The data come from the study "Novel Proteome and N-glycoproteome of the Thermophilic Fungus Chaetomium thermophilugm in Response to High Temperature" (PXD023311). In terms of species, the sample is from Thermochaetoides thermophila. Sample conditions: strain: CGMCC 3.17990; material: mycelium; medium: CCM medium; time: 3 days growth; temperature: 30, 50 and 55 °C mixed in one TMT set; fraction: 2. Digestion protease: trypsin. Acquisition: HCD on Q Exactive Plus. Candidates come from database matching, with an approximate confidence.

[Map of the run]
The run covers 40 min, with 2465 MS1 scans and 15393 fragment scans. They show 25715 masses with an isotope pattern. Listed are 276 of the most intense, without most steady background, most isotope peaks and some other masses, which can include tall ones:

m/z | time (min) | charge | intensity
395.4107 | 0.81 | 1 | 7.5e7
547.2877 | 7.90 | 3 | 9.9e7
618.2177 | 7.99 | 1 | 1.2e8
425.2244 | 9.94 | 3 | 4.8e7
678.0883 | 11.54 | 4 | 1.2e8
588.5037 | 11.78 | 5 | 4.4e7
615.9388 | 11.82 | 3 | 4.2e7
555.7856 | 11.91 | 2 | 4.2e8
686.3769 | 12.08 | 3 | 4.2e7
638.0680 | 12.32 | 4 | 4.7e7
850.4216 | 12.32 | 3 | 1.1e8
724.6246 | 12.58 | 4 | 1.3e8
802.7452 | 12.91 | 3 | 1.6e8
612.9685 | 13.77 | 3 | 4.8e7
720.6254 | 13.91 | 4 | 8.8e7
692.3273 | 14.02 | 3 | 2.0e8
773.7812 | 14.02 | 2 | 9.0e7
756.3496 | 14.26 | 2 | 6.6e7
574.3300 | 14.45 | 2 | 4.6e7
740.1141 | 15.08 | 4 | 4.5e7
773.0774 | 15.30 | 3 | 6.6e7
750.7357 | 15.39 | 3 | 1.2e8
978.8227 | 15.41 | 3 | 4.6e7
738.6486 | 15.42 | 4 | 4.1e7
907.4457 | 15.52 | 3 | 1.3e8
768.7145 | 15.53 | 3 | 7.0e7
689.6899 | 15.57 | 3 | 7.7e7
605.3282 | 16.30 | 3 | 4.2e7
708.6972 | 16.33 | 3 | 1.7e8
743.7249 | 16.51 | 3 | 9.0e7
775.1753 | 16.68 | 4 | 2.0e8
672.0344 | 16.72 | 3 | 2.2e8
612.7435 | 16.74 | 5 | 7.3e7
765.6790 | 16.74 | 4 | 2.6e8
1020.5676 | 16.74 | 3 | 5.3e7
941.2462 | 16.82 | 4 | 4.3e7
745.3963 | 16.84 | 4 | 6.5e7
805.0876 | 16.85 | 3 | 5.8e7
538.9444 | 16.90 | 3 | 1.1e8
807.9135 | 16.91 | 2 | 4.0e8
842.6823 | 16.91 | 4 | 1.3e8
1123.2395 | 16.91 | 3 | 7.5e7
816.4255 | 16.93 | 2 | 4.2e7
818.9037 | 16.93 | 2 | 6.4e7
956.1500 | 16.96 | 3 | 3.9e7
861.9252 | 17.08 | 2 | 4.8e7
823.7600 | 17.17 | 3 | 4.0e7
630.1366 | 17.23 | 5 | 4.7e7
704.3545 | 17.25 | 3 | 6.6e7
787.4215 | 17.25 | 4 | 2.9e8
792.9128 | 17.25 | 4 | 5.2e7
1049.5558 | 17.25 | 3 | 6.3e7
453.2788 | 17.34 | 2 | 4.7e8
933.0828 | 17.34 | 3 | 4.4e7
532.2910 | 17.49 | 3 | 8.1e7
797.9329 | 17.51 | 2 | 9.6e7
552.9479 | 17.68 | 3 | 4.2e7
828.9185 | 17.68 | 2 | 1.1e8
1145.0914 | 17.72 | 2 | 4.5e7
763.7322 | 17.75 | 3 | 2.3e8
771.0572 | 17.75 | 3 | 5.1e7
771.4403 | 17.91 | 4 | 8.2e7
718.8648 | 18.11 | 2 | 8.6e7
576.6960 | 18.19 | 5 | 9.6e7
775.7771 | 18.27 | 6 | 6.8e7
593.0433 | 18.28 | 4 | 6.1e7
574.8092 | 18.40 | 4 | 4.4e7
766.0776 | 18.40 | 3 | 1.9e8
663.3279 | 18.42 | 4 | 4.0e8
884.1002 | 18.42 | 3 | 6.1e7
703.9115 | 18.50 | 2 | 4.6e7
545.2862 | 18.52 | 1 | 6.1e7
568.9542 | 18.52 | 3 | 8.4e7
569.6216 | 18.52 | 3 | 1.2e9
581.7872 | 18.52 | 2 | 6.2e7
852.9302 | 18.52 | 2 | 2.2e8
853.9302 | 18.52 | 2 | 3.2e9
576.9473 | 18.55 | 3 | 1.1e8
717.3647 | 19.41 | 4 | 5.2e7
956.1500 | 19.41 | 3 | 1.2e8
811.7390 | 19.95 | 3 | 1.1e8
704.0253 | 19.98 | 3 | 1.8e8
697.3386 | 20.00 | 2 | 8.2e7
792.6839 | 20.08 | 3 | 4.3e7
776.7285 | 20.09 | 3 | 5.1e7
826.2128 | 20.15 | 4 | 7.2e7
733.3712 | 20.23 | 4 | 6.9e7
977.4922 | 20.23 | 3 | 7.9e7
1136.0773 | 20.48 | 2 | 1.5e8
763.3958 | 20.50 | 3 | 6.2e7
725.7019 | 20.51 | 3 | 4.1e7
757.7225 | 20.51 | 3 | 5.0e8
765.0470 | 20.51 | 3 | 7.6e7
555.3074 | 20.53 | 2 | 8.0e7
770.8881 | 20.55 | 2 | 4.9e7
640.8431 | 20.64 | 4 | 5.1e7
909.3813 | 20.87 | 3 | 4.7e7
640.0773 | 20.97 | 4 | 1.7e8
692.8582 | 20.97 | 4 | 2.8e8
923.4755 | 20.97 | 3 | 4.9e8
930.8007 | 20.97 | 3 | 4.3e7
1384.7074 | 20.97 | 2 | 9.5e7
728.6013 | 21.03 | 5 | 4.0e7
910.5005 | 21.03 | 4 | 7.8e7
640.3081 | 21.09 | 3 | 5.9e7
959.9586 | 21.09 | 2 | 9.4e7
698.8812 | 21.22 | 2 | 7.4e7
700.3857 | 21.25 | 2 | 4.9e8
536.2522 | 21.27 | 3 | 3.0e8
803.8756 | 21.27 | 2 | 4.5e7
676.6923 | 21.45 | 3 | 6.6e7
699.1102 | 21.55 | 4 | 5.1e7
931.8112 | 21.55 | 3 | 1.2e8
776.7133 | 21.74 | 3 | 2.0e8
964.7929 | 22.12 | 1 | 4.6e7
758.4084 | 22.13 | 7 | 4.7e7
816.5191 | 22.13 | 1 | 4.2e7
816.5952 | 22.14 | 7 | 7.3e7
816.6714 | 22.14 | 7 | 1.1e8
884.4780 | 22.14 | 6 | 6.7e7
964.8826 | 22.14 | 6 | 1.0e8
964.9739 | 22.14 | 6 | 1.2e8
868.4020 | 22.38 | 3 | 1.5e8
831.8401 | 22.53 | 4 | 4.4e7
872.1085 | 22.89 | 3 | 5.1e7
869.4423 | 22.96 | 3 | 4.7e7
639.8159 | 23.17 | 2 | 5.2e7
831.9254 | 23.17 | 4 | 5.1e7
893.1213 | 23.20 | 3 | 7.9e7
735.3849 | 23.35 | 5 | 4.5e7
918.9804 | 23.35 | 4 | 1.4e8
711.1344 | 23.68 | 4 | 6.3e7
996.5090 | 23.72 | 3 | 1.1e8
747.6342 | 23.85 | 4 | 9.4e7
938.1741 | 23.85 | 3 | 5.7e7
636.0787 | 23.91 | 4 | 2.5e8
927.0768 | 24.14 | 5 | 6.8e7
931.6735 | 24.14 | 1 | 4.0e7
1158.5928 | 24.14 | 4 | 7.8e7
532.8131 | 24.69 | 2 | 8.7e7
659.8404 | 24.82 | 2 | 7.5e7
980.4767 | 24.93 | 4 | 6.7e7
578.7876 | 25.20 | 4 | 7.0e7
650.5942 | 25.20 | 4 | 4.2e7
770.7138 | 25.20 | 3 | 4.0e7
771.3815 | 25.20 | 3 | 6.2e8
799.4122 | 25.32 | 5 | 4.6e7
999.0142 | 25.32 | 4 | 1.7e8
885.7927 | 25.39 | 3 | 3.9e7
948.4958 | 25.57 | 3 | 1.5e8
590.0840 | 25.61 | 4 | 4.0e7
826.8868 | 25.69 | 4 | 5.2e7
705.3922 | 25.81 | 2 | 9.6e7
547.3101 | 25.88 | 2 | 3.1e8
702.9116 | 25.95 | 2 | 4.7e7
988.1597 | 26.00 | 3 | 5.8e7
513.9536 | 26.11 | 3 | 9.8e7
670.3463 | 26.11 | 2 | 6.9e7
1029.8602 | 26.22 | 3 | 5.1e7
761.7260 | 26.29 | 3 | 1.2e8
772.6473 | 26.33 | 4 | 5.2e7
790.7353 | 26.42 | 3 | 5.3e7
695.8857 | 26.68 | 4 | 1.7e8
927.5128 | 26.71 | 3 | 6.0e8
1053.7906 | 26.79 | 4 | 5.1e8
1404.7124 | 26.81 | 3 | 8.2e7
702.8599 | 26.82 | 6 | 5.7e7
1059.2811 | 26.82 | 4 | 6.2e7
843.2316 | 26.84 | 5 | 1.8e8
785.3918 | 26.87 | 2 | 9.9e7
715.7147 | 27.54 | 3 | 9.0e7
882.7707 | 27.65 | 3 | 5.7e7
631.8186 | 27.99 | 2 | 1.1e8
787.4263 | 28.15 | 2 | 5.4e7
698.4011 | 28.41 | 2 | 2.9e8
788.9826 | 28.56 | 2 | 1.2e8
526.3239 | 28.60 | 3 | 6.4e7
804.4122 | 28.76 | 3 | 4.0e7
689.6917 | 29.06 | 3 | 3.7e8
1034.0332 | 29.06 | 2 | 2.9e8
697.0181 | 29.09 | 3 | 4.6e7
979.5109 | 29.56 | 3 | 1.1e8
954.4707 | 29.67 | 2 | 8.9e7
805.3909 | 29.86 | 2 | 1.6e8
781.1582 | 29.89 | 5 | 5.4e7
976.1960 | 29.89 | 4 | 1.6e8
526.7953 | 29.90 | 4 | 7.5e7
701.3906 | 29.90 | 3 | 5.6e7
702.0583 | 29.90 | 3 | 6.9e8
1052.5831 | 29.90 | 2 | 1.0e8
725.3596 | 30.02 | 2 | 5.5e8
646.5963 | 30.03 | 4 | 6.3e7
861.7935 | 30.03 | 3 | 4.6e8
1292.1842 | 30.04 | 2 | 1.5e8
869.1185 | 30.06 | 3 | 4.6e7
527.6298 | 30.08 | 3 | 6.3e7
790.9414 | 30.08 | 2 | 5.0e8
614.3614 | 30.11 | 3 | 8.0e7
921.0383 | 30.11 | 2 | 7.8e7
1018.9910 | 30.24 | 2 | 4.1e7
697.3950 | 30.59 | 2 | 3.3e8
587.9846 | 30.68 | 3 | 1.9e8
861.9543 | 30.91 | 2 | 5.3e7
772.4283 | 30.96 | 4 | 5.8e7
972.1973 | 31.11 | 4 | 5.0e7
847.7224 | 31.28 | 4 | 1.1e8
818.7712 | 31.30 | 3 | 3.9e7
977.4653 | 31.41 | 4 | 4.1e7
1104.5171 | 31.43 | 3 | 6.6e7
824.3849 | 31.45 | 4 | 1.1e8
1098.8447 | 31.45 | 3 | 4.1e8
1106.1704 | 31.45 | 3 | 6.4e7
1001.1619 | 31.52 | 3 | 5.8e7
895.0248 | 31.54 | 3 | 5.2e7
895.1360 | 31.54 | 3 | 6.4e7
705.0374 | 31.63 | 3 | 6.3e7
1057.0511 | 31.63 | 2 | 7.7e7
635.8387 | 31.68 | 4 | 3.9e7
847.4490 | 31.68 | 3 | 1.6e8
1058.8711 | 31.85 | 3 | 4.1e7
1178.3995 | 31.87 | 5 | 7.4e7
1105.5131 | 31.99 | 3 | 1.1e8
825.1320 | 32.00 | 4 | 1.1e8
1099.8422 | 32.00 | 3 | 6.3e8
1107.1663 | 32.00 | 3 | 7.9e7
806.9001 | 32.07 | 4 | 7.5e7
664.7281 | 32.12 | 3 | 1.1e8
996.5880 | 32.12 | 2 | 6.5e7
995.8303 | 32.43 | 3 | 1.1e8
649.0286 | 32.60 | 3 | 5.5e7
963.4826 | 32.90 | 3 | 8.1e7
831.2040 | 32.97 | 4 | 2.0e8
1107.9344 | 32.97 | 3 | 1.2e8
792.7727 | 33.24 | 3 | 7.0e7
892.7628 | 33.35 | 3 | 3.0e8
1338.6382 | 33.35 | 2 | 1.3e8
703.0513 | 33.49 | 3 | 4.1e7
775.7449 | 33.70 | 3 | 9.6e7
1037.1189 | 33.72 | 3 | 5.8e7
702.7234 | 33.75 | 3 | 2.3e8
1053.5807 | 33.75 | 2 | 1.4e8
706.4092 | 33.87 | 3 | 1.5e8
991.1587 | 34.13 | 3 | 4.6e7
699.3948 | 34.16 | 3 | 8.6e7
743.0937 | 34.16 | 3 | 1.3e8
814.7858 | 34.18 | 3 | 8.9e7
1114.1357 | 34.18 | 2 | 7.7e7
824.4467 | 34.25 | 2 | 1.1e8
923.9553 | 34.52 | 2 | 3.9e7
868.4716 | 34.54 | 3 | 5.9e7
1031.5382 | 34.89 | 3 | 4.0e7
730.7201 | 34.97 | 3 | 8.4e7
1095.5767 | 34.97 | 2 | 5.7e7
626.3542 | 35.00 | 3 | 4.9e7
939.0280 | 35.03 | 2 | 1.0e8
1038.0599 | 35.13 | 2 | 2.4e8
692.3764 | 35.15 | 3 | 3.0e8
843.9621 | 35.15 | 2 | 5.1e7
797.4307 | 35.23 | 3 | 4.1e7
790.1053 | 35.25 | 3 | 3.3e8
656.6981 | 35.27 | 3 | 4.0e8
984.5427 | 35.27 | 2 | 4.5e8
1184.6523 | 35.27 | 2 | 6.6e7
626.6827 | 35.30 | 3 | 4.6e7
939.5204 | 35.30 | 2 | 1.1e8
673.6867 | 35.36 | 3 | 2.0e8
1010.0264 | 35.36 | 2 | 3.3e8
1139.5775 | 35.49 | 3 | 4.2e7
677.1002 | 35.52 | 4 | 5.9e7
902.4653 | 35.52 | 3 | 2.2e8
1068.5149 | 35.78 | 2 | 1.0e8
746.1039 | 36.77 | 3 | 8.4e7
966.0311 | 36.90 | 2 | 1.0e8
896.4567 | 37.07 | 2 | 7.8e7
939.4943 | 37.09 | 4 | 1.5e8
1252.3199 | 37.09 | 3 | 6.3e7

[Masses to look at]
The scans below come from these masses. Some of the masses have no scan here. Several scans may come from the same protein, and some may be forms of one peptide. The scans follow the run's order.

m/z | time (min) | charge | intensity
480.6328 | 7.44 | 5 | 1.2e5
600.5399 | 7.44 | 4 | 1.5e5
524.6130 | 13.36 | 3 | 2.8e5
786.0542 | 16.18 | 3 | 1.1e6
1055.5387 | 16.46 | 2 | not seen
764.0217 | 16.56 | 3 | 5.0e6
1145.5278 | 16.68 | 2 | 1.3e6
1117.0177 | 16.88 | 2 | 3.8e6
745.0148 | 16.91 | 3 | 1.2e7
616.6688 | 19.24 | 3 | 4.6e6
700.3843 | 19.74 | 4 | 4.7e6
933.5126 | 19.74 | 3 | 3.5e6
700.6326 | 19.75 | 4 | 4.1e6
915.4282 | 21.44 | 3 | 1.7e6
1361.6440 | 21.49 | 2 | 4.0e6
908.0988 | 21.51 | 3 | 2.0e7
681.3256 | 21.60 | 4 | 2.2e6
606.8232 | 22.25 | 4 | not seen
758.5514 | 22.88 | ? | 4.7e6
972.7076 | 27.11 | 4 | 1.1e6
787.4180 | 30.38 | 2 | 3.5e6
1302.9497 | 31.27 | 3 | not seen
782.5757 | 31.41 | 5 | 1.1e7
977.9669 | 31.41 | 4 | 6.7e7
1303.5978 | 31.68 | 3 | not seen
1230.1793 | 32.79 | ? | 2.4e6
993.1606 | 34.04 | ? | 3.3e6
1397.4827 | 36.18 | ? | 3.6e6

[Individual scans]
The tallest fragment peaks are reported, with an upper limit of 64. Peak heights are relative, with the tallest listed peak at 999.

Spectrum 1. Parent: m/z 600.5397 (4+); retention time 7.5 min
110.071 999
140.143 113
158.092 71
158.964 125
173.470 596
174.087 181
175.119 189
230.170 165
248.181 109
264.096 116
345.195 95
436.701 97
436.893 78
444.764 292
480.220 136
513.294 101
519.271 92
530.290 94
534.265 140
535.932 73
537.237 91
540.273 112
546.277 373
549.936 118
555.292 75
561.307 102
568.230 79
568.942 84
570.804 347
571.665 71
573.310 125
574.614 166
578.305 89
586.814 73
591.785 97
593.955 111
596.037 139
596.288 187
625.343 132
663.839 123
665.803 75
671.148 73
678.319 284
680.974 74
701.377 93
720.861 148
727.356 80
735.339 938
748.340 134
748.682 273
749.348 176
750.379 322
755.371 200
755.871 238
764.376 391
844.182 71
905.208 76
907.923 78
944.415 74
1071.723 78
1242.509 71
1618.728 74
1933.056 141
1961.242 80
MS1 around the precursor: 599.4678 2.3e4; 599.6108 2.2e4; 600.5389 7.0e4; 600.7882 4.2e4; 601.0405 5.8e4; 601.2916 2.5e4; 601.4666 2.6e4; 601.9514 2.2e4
Leading candidate: [TMT6plex]-EGK[TMT6plex]DHDGEGGSHGGSGTGSGR, 99%
Peak assignments: 110.071 is H immonium | 158.092 is y1-17 | 175.119 is y1 | 230.170 is whole tag | 436.701 is y10^2 | 444.764 is b4^2 | 480.220 is y11^2 | 513.294 is b5^2 | 534.265 is y6 | 537.237 is y13^2 | 570.804 is b6^2 | 574.614 is b13^3 | 596.037 is p-18^4 | 596.288 is p-17^4 | 663.839 is b8^2 | 678.319 is y8 | 680.974 is y20^3 | 720.861 is b10^2 | 735.339 is y9 | 755.371 is b11-18^2 | 755.871 is b11-17^2 | 764.376 is b11^2 | 1242.509 is y15-17

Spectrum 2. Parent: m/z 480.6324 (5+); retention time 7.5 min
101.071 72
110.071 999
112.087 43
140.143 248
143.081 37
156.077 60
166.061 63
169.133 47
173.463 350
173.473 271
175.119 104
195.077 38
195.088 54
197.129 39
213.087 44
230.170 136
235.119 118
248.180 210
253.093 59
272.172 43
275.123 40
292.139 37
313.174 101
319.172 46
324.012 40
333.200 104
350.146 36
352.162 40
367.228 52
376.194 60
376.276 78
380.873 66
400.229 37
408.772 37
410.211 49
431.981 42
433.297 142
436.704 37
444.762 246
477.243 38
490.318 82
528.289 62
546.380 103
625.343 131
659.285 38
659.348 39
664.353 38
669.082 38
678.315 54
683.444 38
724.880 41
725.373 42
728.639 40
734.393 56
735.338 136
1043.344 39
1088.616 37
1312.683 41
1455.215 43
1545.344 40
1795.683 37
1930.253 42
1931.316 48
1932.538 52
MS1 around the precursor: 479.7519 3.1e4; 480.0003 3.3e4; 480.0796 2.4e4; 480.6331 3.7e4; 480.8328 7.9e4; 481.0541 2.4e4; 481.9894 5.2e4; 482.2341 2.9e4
Same neutral mass as scan 1, at another charge and at about the same time. The peaks in common include that scan's b4^2, y1, y8, y9 and y10^2.
Leading candidate: [TMT6plex]-EGK[TMT6plex]DHDGEGGSHGGSGTGSGR, 90%
Peak assignments: 110.071 is H immonium | 112.087 is R-17 immonium | 175.119 is y1 | 230.170 is whole tag | 319.172 is y3 | 376.194 is y4 | 380.873 is b6^3 | 436.704 is y10^2 | 444.762 is b4^2 | 477.243 is y5 | 678.315 is y8 | 725.373 is K[TMT6plex]DHD internal | 735.338 is y9

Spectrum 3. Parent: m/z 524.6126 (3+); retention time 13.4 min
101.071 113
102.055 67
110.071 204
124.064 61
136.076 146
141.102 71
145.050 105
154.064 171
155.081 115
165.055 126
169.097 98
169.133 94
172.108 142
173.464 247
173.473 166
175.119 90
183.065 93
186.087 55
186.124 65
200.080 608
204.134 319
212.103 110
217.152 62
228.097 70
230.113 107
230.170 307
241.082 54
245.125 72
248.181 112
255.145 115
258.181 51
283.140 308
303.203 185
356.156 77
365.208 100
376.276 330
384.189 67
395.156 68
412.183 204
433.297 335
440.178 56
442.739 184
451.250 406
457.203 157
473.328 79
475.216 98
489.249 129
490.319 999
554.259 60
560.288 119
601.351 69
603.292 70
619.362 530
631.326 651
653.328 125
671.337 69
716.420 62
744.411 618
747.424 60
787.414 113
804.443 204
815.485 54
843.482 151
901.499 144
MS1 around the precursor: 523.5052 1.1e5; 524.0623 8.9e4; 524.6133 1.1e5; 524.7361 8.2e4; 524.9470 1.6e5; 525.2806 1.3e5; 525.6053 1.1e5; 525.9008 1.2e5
Leading candidate: SGTQTPVPGQEGGK[TMT6plex], 99%
Peak assignments: 101.071 is Q immonium | 102.055 is E immonium | 217.152 is y2^2 | 228.097 is b3-18 | 230.170 is whole tag | 283.140 is PGQ internal | 356.156 is b4-18 | 365.208 is y5-18^2 | 376.276 is y1 | 412.183 is PGQE internal | 433.297 is y2 | 442.739 is y7-17^2 | 451.250 is y7^2 | 457.203 is b5-18 | 475.216 is b5 | 490.319 is y3 | 554.259 is b6-18 | 601.351 is y4-18 | 619.362 is y4 | 653.328 is b7-18 | 671.337 is b7 | 747.424 is y5 | 787.414 is y6-17 | 804.443 is y6 | 901.499 is y7

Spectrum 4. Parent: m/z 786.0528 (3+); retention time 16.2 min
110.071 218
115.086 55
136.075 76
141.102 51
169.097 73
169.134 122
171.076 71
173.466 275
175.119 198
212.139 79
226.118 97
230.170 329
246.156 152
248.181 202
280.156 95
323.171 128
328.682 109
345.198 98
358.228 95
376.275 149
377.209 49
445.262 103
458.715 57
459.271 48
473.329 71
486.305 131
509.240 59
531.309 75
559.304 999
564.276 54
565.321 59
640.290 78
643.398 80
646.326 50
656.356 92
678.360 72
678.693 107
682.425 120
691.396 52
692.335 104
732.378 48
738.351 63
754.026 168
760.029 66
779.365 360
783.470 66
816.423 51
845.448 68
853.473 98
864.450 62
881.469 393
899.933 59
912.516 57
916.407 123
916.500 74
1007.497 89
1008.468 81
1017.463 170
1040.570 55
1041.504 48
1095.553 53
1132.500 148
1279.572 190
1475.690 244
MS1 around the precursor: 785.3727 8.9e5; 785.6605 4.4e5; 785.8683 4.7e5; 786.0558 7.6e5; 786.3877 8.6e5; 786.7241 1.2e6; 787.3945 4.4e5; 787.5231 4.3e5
Leading candidate: [TMT6plex]-QSNPPQPVFDTHSQSQSSR, 99%
Peak assignments: 110.071 is H immonium | 175.119 is y1 | 226.118 is PQ internal | 230.170 is whole tag | 323.171 is PPQ internal | 358.228 is b1 | 445.262 is b2 | 458.715 is y8^2 | 509.240 is y9^2 | 531.309 is a3 | 559.304 is b3 | 564.276 is y5 | 640.290 is y11^2 | 656.356 is b4 | 692.335 is y6 | 738.351 is y13^2 | 779.365 is y7 | 853.473 is a6 | 864.450 is b6-17 | 881.469 is b6 | 1017.463 is y9 | 1132.500 is y10 | 1279.572 is y11 | 1475.690 is y13

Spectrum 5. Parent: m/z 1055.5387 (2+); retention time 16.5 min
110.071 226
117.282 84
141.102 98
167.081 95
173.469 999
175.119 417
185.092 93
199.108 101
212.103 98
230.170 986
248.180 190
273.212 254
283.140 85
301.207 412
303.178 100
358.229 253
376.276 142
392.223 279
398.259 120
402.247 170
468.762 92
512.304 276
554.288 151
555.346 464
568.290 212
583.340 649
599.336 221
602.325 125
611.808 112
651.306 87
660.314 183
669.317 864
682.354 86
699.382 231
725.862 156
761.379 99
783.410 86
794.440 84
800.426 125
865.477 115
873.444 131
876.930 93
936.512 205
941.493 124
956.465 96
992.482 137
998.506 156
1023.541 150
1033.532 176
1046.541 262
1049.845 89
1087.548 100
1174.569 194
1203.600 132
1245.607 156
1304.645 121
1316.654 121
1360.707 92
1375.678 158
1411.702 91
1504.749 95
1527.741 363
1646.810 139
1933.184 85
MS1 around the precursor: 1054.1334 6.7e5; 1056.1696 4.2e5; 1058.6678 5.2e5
Leading candidate: [TMT6plex]-AGPGAPNAASGTETPAEVQR, 99%
Peak assignments: 175.119 is y1 | 212.103 is GPG internal | 230.170 is whole tag | 273.212 is a1 | 283.140 is APN internal | 301.207 is b1 | 303.178 is y2 | 358.229 is b2 | 402.247 is y3 | 512.304 is b4 | 555.346 is a5 | 583.340 is b5 | 602.325 is y5 | 682.354 is y6-17 | 699.382 is y6 | 794.440 is b7 | 800.426 is y7 | 865.477 is b8 | 876.930 is y18^2 | 936.512 is b9 | 1023.541 is b10 | 1046.541 is p-18^2 | 1087.548 is y10 | 1174.569 is y11 | 1245.607 is y12 | 1316.654 is y13 | 1411.702 is b14 | 1527.741 is y15

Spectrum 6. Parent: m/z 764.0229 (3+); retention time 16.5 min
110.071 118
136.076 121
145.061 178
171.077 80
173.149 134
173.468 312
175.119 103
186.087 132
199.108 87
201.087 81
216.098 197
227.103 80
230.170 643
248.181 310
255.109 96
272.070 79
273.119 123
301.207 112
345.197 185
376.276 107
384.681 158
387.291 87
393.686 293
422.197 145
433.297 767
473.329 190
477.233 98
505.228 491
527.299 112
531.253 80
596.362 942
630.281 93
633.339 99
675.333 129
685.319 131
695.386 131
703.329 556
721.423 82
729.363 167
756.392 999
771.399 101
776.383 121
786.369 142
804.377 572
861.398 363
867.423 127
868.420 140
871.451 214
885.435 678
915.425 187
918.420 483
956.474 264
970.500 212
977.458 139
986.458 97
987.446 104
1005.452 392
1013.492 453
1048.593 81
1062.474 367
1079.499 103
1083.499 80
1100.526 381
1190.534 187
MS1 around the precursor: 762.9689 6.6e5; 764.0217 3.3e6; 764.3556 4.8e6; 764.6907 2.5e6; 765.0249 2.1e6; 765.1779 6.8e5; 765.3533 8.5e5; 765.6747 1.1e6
Leading candidate: unknown

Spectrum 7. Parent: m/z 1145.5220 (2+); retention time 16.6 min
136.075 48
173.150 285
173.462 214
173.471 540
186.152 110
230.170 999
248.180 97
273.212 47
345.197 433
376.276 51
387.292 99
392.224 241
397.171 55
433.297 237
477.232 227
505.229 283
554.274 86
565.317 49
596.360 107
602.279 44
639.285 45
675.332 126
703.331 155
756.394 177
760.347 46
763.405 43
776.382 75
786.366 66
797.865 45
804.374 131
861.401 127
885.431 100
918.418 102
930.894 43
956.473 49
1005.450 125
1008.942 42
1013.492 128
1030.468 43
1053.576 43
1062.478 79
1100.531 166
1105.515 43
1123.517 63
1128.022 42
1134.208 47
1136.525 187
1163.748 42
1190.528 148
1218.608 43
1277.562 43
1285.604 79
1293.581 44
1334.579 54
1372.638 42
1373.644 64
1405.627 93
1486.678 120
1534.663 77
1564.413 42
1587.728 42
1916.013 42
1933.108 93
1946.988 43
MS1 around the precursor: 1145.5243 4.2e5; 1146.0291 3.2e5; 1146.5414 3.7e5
Leading candidate: no reliable match

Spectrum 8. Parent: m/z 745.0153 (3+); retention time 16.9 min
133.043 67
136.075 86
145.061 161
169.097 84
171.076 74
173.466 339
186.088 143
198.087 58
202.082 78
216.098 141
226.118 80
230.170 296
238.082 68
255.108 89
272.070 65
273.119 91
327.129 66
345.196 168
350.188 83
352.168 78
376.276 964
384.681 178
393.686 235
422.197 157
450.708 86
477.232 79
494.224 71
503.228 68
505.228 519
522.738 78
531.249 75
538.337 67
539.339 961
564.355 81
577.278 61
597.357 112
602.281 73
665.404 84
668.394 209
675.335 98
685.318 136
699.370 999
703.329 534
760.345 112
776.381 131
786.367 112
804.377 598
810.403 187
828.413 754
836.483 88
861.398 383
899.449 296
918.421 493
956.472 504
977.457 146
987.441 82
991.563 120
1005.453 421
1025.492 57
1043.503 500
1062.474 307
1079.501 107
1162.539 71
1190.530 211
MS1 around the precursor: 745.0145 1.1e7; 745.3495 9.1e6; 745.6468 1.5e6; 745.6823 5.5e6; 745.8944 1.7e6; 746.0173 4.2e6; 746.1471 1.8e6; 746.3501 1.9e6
Leading candidate: [TMT6plex]-DC[Carbamidomethyl]PTTGGSGQSGAEC[Carbamidomethyl]YK[TMT6plex], 99%
Peak assignments: 133.043 is C(cam) immonium | 136.075 is Y immonium | 145.061 is GS internal | 186.088 is GQ internal | 198.087 is QS-18 internal | 202.082 is GGS internal | 216.098 is QS internal | 230.170 is whole tag | 255.108 is SGQ-18 internal | 273.119 is SGQ internal | 345.196 is b1 | 350.188 is y3^2 | 376.276 is y1 | 477.232 is a2 | 505.228 is b2 | 539.339 is y2 | 577.278 is y8-18^2 | 602.281 is b3 | 675.335 is a4 | 685.318 is b4-18 | 699.370 is y3 | 703.329 is b4 | 776.381 is a5 | 786.367 is b5-18 | 804.377 is b5 | 810.403 is y4-18 | 828.413 is y4 | 861.398 is b6 | 899.449 is y5 | 918.421 is b7 | 956.472 is y6 | 977.457 is a8 | 987.441 is b8-18 | 1005.453 is b8 | 1025.492 is y7-18 | 1043.503 is y7 | 1062.474 is b9 | 1162.539 is a10 | 1190.530 is b10

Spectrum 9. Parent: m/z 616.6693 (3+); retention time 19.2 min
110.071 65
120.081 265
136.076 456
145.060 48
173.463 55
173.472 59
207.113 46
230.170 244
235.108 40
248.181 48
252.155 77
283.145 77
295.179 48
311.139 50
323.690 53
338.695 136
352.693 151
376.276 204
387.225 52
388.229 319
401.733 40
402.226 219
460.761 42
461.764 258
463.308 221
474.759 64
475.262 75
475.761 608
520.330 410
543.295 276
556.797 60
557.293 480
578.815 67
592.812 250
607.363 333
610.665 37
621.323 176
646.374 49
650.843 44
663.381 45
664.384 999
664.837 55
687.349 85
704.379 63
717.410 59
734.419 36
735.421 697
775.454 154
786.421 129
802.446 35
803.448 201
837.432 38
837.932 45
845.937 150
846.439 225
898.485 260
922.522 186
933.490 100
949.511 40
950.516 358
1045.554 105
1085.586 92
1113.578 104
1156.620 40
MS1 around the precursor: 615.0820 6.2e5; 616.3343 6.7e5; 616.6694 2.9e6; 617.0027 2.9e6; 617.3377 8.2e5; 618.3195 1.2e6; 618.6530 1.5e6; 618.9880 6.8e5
Leading candidate: unknown

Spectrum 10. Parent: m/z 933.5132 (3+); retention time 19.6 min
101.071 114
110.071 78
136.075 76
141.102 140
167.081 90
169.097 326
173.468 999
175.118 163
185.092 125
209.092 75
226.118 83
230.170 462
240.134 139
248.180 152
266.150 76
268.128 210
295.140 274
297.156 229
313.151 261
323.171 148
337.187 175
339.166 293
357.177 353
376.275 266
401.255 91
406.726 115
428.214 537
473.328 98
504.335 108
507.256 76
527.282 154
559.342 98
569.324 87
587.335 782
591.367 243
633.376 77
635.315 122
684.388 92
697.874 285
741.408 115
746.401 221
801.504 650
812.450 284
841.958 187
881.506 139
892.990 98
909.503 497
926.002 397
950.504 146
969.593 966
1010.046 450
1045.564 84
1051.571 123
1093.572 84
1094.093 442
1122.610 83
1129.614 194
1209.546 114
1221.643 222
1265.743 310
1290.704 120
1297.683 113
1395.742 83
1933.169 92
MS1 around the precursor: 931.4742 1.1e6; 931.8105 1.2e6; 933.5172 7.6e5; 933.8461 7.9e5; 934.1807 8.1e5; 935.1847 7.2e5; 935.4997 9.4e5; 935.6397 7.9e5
Leading candidate: [TMT6plex]-AASQPPQPSQPSQPAQPAPLSQK[TMT6plex], 98%
Peak assignments: 101.071 is Q immonium | 230.170 is whole tag | 266.150 is PAP internal | 295.140 is SQP-18 internal | 297.156 is QPA internal | 313.151 is SQP internal | 323.171 is QPP internal | 376.275 is y1 | 401.255 is y5^2 | 504.335 is y2 | 507.256 is PPQPS internal | 559.342 is a4 | 569.324 is b4-18 | 587.335 is b4 | 591.367 is y3 | 633.376 is y10^2 | 635.315 is PPQPSQ internal | 684.388 is b5 | 801.504 is y5 | 881.506 is a7 | 909.503 is b7 | 969.593 is y7 | 1221.643 is b10 | 1265.743 is y10

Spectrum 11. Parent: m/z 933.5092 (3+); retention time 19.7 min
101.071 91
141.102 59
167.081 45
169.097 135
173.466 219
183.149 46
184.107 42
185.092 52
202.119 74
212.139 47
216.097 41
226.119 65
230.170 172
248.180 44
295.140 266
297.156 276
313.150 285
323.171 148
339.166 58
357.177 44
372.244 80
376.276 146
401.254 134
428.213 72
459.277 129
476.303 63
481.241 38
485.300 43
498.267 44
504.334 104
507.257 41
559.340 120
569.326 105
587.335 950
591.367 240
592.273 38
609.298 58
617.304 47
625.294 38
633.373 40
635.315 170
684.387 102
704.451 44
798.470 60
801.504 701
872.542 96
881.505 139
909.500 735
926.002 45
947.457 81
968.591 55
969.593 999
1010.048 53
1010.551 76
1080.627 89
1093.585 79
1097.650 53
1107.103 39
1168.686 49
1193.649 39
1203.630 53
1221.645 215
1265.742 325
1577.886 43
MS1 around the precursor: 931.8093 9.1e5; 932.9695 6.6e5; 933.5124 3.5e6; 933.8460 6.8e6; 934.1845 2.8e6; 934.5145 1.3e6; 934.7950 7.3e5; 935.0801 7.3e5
Same precursor as scan 10 and at about the same time. The peaks in common include that scan's y1, y2, y3, y5, y5^2, y7, y10 and y10^2.
Leading candidate: [TMT6plex]-AASQPPQPSQPSQPAQPAPLSQK[TMT6plex], 99%
Peak assignments: 101.071 is Q immonium | 141.102 is PA-28 internal | 167.081 is PS-18 internal | 169.097 is PA internal | 185.092 is PS internal | 216.097 is SQ internal | 226.119 is QP internal | 230.170 is whole tag | 295.140 is SQP-18 internal | 297.156 is QPA internal | 313.150 is SQP internal | 323.171 is QPP internal | 372.244 is b2 | 376.276 is y1 | 401.254 is y5^2 | 459.277 is b3 | 481.241 is PSQPA internal | 485.300 is y7^2 | 504.334 is y2 | 507.257 is PPQPS internal | 559.340 is a4 | 569.326 is b4-18 | 587.335 is b4 | 591.367 is y3 | 609.298 is PSQPAQ internal | 625.294 is PSQPSQ internal | 633.373 is y10^2 | 635.315 is PPQPSQ internal | 684.387 is b5 | 704.451 is y4 | 801.504 is y5 | 872.542 is y6 | 881.505 is a7 | 909.500 is b7 | 969.593 is y7 | 1080.627 is y8-17 | 1093.585 is b9 | 1097.650 is y8 | 1168.686 is y9 | 1193.649 is a10 | 1203.630 is b10-18 | 1221.645 is b10 | 1265.742 is y10 | 1577.886 is y13

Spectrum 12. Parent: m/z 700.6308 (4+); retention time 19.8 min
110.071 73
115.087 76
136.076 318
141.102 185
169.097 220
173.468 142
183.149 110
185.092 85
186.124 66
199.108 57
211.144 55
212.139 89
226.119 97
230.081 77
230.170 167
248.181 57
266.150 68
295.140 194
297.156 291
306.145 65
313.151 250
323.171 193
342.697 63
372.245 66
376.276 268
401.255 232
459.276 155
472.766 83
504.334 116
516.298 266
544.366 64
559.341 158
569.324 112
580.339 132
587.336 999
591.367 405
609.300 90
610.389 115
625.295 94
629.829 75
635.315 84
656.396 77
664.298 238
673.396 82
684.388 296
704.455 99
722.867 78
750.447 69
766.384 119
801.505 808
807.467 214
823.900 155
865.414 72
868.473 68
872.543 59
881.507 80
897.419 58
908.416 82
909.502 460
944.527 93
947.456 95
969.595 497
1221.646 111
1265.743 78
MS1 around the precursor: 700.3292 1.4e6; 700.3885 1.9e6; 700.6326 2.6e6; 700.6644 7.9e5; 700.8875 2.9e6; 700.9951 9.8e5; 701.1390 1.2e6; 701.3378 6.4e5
Leading candidate: [TMT6plex]-AASQPPQPSQPSQ[Deamidated]PAQPAPLSQK[TMT6plex], 45% or [TMT6plex]-AASQPPQPSQPSQPAQPAPLSQK[TMT6plex] selected as M+1, 30% or [TMT6plex]-AASQPPQPSQ[Deamidated]PSQPAQPAPLSQK[TMT6plex], 10% or [TMT6plex]-AASQPPQPSQPSQPAQ[Deamidated]PAPLSQK[TMT6plex], 5%
Either deamidation, or the instrument picked a heavier isotope.
Peak assignments (top candidate): 141.102 is PA-28 internal | 169.097 is PA internal | 183.149 is PL-28 internal | 185.092 is PS internal | 211.144 is PL internal | 226.119 is QP internal | 230.170 is whole tag | 266.150 is PAP internal | 295.140 is SQP-18 internal | 297.156 is PAQ internal | 313.151 is SQP internal | 323.171 is QPP internal | 372.245 is b2 | 376.276 is y1 | 401.255 is y5^2 | 459.276 is b3 | 504.334 is y2 | 559.341 is a4 | 569.324 is b4-18 | 587.336 is b4 | 591.367 is y3 | 635.315 is PPQPSQ internal | 656.396 is a5 | 684.388 is b5 | 704.455 is y4 | 801.505 is y5 | 872.543 is y6 | 881.507 is a7 | 909.502 is b7 | 969.595 is y7 | 1221.646 is b10 | 1265.743 is y10

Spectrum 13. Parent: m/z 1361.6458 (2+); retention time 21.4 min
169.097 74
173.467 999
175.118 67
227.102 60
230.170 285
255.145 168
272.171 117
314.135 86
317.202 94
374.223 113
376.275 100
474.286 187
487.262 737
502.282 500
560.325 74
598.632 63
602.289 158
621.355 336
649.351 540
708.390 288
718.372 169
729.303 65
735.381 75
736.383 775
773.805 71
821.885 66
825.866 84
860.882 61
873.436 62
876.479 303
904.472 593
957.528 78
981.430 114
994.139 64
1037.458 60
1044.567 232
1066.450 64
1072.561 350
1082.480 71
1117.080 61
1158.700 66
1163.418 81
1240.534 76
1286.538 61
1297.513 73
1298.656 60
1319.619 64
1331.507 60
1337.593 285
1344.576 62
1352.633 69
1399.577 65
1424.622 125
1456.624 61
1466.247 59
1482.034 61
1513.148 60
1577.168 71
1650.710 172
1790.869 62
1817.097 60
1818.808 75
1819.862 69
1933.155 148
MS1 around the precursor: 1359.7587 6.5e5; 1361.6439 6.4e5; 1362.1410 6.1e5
Leading candidate: [TMT6plex]-SGQFSPAPAPESPSATSYEDSQPR, 99%
Peak assignments: 169.097 is PA internal | 175.118 is y1 | 227.102 is PE internal | 230.170 is whole tag | 255.145 is y2-17 | 272.171 is y2 | 314.135 is PES internal | 317.202 is b1 | 374.223 is b2 | 474.286 is a3 | 487.262 is y4 | 502.282 is b3 | 602.289 is y5 | 621.355 is a4 | 649.351 is b4 | 708.390 is a5 | 718.372 is b5-18 | 736.383 is b5 | 825.866 is y15^2 | 876.479 is a7 | 904.472 is b7 | 981.430 is y8 | 1044.567 is a9 | 1072.561 is b9 | 1082.480 is y9 | 1240.534 is y11 | 1298.656 is b11 | 1337.593 is y12 | 1352.633 is p-18^2 | 1424.622 is y13 | 1650.710 is y15 | 1818.808 is y17

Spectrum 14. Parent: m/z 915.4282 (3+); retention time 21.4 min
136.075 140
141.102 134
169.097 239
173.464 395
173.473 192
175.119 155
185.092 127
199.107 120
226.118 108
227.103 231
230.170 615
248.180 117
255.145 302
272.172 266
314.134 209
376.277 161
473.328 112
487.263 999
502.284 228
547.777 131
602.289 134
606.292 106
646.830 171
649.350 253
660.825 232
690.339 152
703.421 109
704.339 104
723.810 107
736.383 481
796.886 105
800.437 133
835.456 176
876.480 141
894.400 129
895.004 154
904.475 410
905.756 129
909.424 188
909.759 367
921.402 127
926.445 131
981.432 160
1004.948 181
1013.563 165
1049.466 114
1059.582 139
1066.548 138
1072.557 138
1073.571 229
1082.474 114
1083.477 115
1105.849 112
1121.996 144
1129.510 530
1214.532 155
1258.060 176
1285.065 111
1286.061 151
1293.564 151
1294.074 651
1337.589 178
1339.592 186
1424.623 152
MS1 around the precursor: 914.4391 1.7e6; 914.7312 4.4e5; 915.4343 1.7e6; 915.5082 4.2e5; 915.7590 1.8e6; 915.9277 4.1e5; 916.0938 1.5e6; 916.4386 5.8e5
Against scan 13, the neutral mass is about 21.99 Da heavier. Recurring here: that scan's y1, y2, y4, y5, y8, y9, y12 and y13.
Leading candidate: [TMT6plex]-SGQFSPAPAPESPSATSYEDSQPR and a sodium ion in place of a proton (+21.982 Da), position not fixed by the fragments, 90%
Peak assignments: 136.075 is Y immonium | 175.119 is y1 | 230.170 is whole tag | 255.145 is y2-17 | 272.172 is y2 | 487.263 is y4 | 502.284 is b3 | 602.289 is y5 | 649.350 is b4 | 736.383 is b5 | 876.480 is a7 | 894.400 is y7 | 904.475 is b7 | 909.424 is p-18^3 | 909.759 is p-17^3 | 981.432 is y8 | 1004.948 is y19^2 | 1072.557 is b9 | 1082.474 is y9 | 1083.477 is y9 iso1 | 1121.996 is y21^2 | 1214.532 is y23^2 | 1337.589 is y12 | 1424.623 is y13

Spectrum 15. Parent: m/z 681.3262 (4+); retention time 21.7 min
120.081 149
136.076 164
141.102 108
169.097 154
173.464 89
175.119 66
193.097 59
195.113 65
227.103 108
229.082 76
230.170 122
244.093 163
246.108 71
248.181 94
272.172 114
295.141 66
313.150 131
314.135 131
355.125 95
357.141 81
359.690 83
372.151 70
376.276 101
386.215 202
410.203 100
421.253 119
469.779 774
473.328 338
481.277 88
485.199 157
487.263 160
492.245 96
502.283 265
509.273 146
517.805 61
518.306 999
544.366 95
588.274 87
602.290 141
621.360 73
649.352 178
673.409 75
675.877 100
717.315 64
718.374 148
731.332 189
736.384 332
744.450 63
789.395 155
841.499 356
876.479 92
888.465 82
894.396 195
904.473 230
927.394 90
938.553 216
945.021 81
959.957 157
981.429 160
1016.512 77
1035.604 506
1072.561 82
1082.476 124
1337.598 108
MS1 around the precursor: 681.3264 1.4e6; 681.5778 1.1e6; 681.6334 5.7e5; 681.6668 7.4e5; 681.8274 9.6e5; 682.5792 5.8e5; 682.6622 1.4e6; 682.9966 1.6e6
Same neutral mass as scan 13, at another charge and at about the same time. Shared peaks include that scan's b9, y1, y2, y4, y5, y8, y9 and y12.
Leading candidate: [TMT6plex]-SGQFSPAPAPESPSATSYEDSQPR, 99%
Peak assignments: 120.081 is F immonium | 136.076 is Y immonium | 175.119 is y1 | 230.170 is whole tag | 272.172 is y2 | 295.141 is SQP-18 internal | 313.150 is SQP internal | 314.135 is PES internal | 487.263 is y4 | 502.283 is b3 | 602.290 is y5 | 621.360 is a4 | 649.352 is b4 | 718.374 is b5-18 | 731.332 is y6 | 736.384 is b5 | 876.479 is a7 | 894.396 is y7 | 904.473 is b7 | 981.429 is y8 | 1072.561 is b9 | 1082.476 is y9 | 1337.598 is y12

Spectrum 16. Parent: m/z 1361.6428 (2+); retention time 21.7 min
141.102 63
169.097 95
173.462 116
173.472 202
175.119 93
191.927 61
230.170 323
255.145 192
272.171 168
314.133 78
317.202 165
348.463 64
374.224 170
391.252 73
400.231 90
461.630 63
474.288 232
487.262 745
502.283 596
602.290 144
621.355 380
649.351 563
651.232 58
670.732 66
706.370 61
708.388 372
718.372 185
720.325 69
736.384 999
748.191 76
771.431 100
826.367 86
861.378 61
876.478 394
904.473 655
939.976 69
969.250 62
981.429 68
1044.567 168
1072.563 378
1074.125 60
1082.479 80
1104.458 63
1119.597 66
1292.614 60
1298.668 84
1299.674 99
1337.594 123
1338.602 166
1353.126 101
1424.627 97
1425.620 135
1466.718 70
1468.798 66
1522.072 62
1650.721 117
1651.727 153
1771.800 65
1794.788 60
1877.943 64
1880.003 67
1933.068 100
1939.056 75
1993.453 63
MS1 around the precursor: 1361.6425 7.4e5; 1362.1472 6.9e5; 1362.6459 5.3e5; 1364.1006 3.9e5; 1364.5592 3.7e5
The same neutral mass as scan 15, in a different charge state and at about the same time. Shared peaks include scan 15's b9, y1, y2, y4, y5, y8, y9 and y12.
Leading candidate: [TMT6plex]-SGQFSPAPAPESPSATSYEDSQPR, 99%
Peak assignments: 141.102 is PA-28 internal | 169.097 is PA internal | 175.119 is y1 | 230.170 is whole tag | 255.145 is y2-17 | 272.171 is y2 | 314.133 is PES internal | 317.202 is b1 | 374.224 is b2 | 400.231 is y3 | 474.288 is a3 | 487.262 is y4 | 502.283 is b3 | 602.290 is y5 | 621.355 is a4 | 649.351 is b4 | 708.388 is a5 | 718.372 is b5-18 | 736.384 is b5 | 861.378 is y16^2 | 876.478 is a7 | 904.473 is b7 | 981.429 is y8 | 1044.567 is a9 | 1072.563 is b9 | 1082.479 is y9 | 1298.668 is b11 | 1299.674 is b11 iso1 | 1337.594 is y12 | 1338.602 is y12 iso1 | 1353.126 is p-17^2 | 1424.627 is y13 | 1425.620 is y13 iso1 | 1650.721 is y15 | 1651.727 is y15 iso1

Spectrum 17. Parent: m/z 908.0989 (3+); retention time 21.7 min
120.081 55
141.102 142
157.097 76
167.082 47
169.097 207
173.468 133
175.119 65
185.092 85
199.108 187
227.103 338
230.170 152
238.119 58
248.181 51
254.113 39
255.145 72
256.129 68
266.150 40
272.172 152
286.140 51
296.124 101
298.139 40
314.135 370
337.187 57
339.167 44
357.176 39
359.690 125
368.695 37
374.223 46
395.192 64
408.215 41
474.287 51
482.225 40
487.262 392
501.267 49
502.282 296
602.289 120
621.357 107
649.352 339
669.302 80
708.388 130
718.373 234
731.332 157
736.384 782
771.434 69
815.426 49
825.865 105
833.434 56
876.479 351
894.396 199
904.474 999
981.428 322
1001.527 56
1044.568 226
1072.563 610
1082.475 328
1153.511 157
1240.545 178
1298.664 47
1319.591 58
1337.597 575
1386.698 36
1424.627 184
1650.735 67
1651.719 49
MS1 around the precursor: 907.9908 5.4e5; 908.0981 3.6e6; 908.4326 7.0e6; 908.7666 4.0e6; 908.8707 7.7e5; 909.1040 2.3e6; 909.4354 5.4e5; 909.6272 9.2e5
Same neutral mass as scan 15, at another charge and at about the same time. Shared peaks include scan 15's y2, y4, y5, y6, y7, y8, y9 and y12.
Leading candidate: [TMT6plex]-SGQFSPAPAPESPSATSYEDSQPR, 99%
Peak assignments: 120.081 is F immonium | 141.102 is PA-28 internal | 157.097 is SP-28 internal | 167.082 is SP-18 internal | 169.097 is PA internal | 175.119 is y1 | 185.092 is SP internal | 199.108 is PE-28 internal | 227.103 is PE internal | 230.170 is whole tag | 238.119 is SPA-18 internal | 255.145 is y2-17 | 256.129 is SPA internal | 266.150 is PAP internal | 272.172 is y2 | 296.124 is PES-18 internal | 298.139 is APE internal | 314.135 is PES internal | 337.187 is PAPA internal | 357.176 is PSAT internal | 374.223 is b2 | 395.192 is PAPE internal | 474.287 is a3 | 482.225 is PAPES internal | 487.262 is y4 | 502.282 is b3 | 602.289 is y5 | 621.357 is a4 | 649.352 is b4 | 669.302 is y12^2 | 708.388 is a5 | 718.373 is b5-18 | 731.332 is y6 | 736.384 is b5 | 815.426 is b6-18 | 825.865 is y15^2 | 833.434 is b6 | 876.479 is a7 | 894.396 is y7 | 904.474 is b7 | 981.428 is y8 | 1001.527 is b8 | 1044.568 is a9 | 1072.563 is b9 | 1082.475 is y9 | 1153.511 is y10 | 1240.545 is y11 | 1298.664 is b11 | 1319.591 is y12-18 | 1337.597 is y12 | 1424.627 is y13 | 1650.735 is y15

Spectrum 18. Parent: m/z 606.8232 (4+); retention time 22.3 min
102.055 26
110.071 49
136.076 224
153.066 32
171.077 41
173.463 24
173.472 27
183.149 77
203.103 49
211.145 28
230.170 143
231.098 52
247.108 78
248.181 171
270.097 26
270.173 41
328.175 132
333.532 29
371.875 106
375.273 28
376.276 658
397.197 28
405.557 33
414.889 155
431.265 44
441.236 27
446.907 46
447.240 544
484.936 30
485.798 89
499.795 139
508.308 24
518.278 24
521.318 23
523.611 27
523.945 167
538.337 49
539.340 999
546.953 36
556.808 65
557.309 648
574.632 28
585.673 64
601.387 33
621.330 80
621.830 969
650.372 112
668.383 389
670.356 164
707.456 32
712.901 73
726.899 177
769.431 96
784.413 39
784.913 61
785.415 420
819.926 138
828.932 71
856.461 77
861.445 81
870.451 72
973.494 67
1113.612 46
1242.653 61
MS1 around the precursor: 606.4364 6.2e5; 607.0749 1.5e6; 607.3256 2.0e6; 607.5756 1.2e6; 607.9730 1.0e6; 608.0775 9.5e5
Leading candidate: no peptide assigned

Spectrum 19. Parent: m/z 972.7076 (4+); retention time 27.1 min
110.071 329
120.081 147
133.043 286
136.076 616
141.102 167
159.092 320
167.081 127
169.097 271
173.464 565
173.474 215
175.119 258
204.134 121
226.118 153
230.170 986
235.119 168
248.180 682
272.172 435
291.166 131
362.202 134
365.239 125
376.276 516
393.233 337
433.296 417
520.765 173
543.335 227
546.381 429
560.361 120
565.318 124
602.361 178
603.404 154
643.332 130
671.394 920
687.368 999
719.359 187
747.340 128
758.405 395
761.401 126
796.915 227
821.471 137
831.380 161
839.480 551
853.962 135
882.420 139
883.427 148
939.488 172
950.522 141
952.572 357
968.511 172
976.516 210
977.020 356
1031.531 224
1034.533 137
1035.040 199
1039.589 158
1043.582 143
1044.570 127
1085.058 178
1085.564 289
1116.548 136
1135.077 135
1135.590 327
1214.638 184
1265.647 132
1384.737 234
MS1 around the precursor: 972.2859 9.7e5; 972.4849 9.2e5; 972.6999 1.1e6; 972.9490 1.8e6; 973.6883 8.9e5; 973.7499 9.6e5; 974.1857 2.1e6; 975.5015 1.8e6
Leading candidate: [TMT6plex]-YPGGN[Deamidated]YTEC[Carbamidomethyl]C[Carbamidomethyl]WTTNGTGQFRPGDAANPHIGK[TMT6plex] selected as M+2, 60%
Peak assignments: 110.071 is H immonium | 120.081 is F immonium | 133.043 is C(cam) immonium | 136.076 is Y immonium | 159.092 is W immonium | 230.170 is whole tag | 365.239 is a1 | 376.276 is y1 | 393.233 is b1 | 433.296 is y2 | 546.381 is y3 | 719.359 is b5 | 882.420 is b6 | 883.427 is b6 iso1 | 939.488 is y16-17^2 | 976.516 is y17^2 | 977.020 is y17^2 iso1

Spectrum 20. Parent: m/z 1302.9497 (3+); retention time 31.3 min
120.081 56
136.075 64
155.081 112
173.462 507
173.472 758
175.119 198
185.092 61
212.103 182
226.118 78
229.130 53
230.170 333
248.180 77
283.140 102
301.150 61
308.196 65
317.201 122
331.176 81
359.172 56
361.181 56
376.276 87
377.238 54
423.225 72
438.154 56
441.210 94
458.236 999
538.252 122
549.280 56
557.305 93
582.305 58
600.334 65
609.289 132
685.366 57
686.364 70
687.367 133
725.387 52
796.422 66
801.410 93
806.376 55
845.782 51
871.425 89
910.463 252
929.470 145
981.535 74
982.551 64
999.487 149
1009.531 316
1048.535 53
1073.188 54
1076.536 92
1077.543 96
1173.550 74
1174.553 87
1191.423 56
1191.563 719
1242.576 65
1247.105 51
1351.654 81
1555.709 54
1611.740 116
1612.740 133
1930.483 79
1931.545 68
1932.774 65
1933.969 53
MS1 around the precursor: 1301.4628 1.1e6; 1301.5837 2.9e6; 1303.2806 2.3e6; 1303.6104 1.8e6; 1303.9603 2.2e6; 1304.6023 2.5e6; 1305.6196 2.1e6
Leading candidate: [TMT6plex]-SPWSNQFDPPLDDAPSVGGVGPGGTNEGAGEGAVPGER, 90%
Peak assignments: 120.081 is F immonium | 155.081 is GP internal | 175.119 is y1 | 185.092 is PS internal | 212.103 is GPG internal | 230.170 is whole tag | 301.150 is SVGG internal | 308.196 is PPL internal | 317.201 is b1 | 361.181 is y3 | 423.225 is DPPL internal | 441.210 is y4-17 | 458.236 is y4 | 538.252 is PPLDD internal | 557.305 is y5 | 600.334 is b3 | 609.289 is PPLDDA internal | 685.366 is y7 | 687.367 is b4 | 801.410 is b5 | 806.376 is y18^2 | 871.425 is y9 | 929.470 is b6 | 999.487 is y11 | 1076.536 is b7 | 1077.543 is b7 iso1 | 1173.550 is b8-18 | 1174.553 is b8-18 iso1 | 1191.563 is b8 | 1242.576 is y13 | 1611.740 is y18 | 1612.740 is y18 iso1

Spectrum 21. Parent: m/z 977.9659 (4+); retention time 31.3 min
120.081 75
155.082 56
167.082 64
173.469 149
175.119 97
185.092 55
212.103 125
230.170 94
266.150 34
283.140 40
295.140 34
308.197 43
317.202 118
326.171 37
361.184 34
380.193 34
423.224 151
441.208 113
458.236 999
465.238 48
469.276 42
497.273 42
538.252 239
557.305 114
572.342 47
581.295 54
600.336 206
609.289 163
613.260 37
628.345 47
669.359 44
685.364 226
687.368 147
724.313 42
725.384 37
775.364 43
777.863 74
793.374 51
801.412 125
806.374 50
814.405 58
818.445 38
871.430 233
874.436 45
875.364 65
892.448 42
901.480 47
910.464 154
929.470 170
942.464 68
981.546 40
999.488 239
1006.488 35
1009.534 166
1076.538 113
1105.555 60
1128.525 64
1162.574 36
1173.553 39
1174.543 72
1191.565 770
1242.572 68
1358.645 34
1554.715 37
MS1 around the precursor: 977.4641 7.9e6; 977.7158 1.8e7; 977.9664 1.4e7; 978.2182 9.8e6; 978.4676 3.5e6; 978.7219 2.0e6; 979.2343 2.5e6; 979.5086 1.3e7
Leading candidate: [TMT6plex]-SPWSNQFDPPLDDAPSVGGVGPGGTNEGAGEGAVPGER selected as M+2, 99%
Peak assignments: 120.081 is F immonium | 155.082 is GP internal | 167.082 is PS-18 internal | 175.119 is y1 | 185.092 is PS internal | 212.103 is GPG internal | 230.170 is whole tag | 308.197 is PPL internal | 317.202 is b1 | 326.171 is PLD internal | 361.184 is y3 | 423.224 is DPPL internal | 441.208 is y4-17 | 458.236 is y4 | 497.273 is PSVGGV internal | 538.252 is PPLDD internal | 557.305 is y5 | 572.342 is a3 | 600.336 is b3 | 609.289 is PPLDDA internal | 628.345 is y6 | 669.359 is b4-18 | 685.364 is y7 | 687.368 is b4 | 777.863 is y17^2 | 801.412 is b5 | 806.374 is y18^2 | 814.405 is y8 | 871.430 is y9 | 901.480 is a6 | 929.470 is b6 | 942.464 is y10 | 999.488 is y11 | 1076.538 is b7 | 1128.525 is y12 | 1173.553 is b8-18 | 1174.543 is b8-17 | 1191.565 is b8 | 1242.572 is y13 | 1358.645 is y30^2 | 1554.715 is y17

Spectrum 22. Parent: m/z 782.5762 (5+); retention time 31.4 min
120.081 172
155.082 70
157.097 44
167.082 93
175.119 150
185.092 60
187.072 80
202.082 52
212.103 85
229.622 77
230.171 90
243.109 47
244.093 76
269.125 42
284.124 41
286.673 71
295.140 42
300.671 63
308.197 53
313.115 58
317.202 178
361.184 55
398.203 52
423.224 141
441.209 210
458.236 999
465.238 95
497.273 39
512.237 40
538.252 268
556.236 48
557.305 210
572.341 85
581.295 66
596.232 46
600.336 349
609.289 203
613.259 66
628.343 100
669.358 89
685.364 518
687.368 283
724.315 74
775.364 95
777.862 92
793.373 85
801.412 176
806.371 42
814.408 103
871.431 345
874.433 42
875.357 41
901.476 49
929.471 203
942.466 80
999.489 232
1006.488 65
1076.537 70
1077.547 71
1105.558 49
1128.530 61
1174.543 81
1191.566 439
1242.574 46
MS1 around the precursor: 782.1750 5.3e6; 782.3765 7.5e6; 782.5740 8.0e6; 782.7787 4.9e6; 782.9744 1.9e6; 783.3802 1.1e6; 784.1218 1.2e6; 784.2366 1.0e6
Leading candidate: [TMT6plex]-SPWSNQFDPPLDDAPSVGGVGPGGTNEGAGEGAVPGER selected as M+2, 99%
Peak assignments: 120.081 is F immonium | 155.082 is GP internal | 157.097 is VG internal | 167.082 is PS-18 internal | 175.119 is y1 | 185.092 is PS internal | 187.072 is DA internal | 202.082 is SN internal | 212.103 is GPG internal | 229.622 is y4^2 | 230.171 is whole tag | 243.109 is NQ internal | 244.093 is NE internal | 269.125 is GPGG internal | 284.124 is DAP internal | 308.197 is PPL internal | 317.202 is b1 | 361.184 is y3 | 398.203 is PSVGG internal | 423.224 is DPPL internal | 441.209 is y4-17 | 458.236 is y4 | 497.273 is PSVGGV internal | 512.237 is PLDDA internal | 538.252 is PPLDD internal | 556.236 is PGGTNE internal | 557.305 is y5 | 572.341 is a3 | 600.336 is b3 | 609.289 is PPLDDA internal | 628.343 is y6 | 669.358 is b4-18 | 685.364 is y7 | 687.368 is b4 | 777.862 is y17^2 | 801.412 is b5 | 806.371 is y18^2 | 814.408 is y8 | 871.431 is y9 | 901.476 is a6 | 929.471 is b6 | 942.466 is y10 | 999.489 is y11 | 1076.537 is b7 | 1077.547 is b7 iso1 | 1128.530 is y12 | 1174.543 is b8-17 | 1191.566 is b8 | 1242.574 is y13

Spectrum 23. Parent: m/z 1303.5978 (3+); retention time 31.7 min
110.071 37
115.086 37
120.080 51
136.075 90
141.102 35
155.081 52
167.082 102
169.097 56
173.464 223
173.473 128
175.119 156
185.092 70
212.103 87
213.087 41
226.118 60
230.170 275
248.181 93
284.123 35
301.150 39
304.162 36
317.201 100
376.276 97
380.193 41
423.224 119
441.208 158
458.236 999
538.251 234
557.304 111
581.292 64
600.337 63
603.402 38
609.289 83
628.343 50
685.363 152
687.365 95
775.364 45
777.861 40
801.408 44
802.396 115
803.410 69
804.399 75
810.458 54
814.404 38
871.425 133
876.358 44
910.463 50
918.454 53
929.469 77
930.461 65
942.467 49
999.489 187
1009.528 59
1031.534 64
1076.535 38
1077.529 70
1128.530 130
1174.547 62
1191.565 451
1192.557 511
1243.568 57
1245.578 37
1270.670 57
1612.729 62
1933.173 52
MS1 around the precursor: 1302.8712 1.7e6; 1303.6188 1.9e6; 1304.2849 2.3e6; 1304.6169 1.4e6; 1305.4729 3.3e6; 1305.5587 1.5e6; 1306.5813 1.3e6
Leading candidate: [TMT6plex]-SPWSNQFDPPLDDAPSVGGVGPGGTN[Deamidated]EGAGEGAVPGER selected as M+1, 45% or [TMT6plex]-SPWSN[Deamidated]QFDPPLDDAPSVGGVGPGGTN[Deamidated]EGAGEGAVPGER, 30% or [TMT6plex]-SPWSNQ[Deamidated]FDPPLDDAPSVGGVGPGGTN[Deamidated]EGAGEGAVPGER, 5%
Peak assignments (top candidate): 120.080 is F immonium | 141.102 is AP-28 internal | 155.081 is GP internal | 167.082 is PS-18 internal | 169.097 is AP internal | 175.119 is y1 | 185.092 is PS internal | 212.103 is GPG internal | 213.087 is DP internal | 230.170 is whole tag | 284.123 is DAP internal | 301.150 is SVGG internal | 304.162 is y2 | 317.201 is b1 | 423.224 is DPPL internal | 441.208 is y4-17 | 458.236 is y4 | 538.251 is PPLDD internal | 557.304 is y5 | 600.337 is b3 | 609.289 is PPLDDA internal | 628.343 is y6 | 685.363 is y7 | 687.365 is b4 | 801.408 is b5 | 814.404 is y8 | 871.425 is y9 | 929.469 is b6 | 942.467 is y10 | 999.489 is y11 | 1076.535 is b7 | 1077.529 is b7 iso1 | 1128.530 is y12 | 1174.547 is b8-17 | 1191.565 is b8 | 1243.568 is y13 | 1612.729 is y18

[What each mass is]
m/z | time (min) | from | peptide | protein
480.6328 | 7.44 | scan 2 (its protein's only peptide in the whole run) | [TMT6plex]-EGK[TMT6plex]DHDGEGGSHGGSGTGSGR | Uncharacterized protein (G0S9K3) (rests on one peptide)
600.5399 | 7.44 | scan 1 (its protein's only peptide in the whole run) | [TMT6plex]-EGK[TMT6plex]DHDGEGGSHGGSGTGSGR | Uncharacterized protein (G0S9K3) (rests on one peptide)
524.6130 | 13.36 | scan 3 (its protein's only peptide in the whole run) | SGTQTPVPGQEGGK[TMT6plex] | SRP9 domain-containing protein (G0SFJ6) (rests on one peptide)
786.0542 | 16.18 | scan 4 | [TMT6plex]-QSNPPQPVFDTHSQSQSSR | WW domain-containing protein (G0SG57)
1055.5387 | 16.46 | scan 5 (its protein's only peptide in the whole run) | [TMT6plex]-AGPGAPNAASGTETPAEVQR | Putative proteasome activator protein (G0SAC4) (rests on one peptide)
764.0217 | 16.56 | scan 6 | unassigned | -
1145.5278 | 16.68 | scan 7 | unassigned | -
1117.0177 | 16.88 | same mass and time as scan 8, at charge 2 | [TMT6plex]-DC[Carbamidomethyl]PTTGGSGQSGAEC[Carbamidomethyl]YK[TMT6plex] | DNA-binding protein hexbp-like protein (G0SEG0)
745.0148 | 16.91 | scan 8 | [TMT6plex]-DC[Carbamidomethyl]PTTGGSGQSGAEC[Carbamidomethyl]YK[TMT6plex] | DNA-binding protein hexbp-like protein (G0SEG0)
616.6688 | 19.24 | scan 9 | unassigned | -
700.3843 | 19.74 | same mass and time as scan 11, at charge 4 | [TMT6plex]-AASQPPQPSQPSQPAQPAPLSQK[TMT6plex] | WW domain-containing protein (G0SG57)
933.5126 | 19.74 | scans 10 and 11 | [TMT6plex]-AASQPPQPSQPSQPAQPAPLSQK[TMT6plex] | WW domain-containing protein (G0SG57)
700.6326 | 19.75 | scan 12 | [TMT6plex]-AASQPPQPSQPSQ[Deamidated]PAQPAPLSQK[TMT6plex] (uncertain) | WW domain-containing protein (G0SG57)
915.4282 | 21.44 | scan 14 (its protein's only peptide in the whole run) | [TMT6plex]-SGQFSPAPAPESPSATSYEDSQPR with a sodium ion in place of a proton (+21.982 Da); the site is not settled | Cholesterol oxidase (G0S7F7) (rests on one peptide)
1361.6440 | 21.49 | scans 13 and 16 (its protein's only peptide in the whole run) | [TMT6plex]-SGQFSPAPAPESPSATSYEDSQPR | Cholesterol oxidase (G0S7F7) (rests on one peptide)
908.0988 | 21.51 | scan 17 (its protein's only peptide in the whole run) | [TMT6plex]-SGQFSPAPAPESPSATSYEDSQPR | Cholesterol oxidase (G0S7F7) (rests on one peptide)
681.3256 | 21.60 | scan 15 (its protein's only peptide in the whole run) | [TMT6plex]-SGQFSPAPAPESPSATSYEDSQPR | Cholesterol oxidase (G0S7F7) (rests on one peptide)
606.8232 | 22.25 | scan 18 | unassigned | -
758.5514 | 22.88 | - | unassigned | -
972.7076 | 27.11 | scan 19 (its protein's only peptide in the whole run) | [TMT6plex]-YPGGN[Deamidated]YTEC[Carbamidomethyl]C[Carbamidomethyl]WTTNGTGQFRPGDAANPHIGK[TMT6plex] selected as M+2 (uncertain) | ATP phosphoribosyltransferase (G0S4W7), if the peptide is right (rests on one peptide)
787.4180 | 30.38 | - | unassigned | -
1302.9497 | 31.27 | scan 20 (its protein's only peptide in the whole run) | [TMT6plex]-SPWSNQFDPPLDDAPSVGGVGPGGTNEGAGEGAVPGER | F-actin-capping protein subunit beta (G0SDY5) (rests on one peptide)
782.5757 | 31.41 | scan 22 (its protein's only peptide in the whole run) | [TMT6plex]-SPWSNQFDPPLDDAPSVGGVGPGGTNEGAGEGAVPGER selected as M+2 | F-actin-capping protein subunit beta (G0SDY5) (rests on one peptide)
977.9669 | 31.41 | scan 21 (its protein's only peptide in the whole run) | [TMT6plex]-SPWSNQFDPPLDDAPSVGGVGPGGTNEGAGEGAVPGER selected as M+2 | F-actin-capping protein subunit beta (G0SDY5) (rests on one peptide)
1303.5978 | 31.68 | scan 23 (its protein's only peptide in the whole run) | [TMT6plex]-SPWSNQFDPPLDDAPSVGGVGPGGTN[Deamidated]EGAGEGAVPGER selected as M+1 (only a guess) | F-actin-capping protein subunit beta (G0SDY5), if the peptide is right (rests on one peptide)
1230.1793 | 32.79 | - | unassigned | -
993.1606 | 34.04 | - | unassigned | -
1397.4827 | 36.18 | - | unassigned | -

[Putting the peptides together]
- Scans 4, 10, 11 and 12: 2 peptides of WW domain-containing protein (CTHT_0065110, G0SG57, Chaetomium thermophilum). These scans cover residues 697-715 and 1469-1491 of its 1920 residues.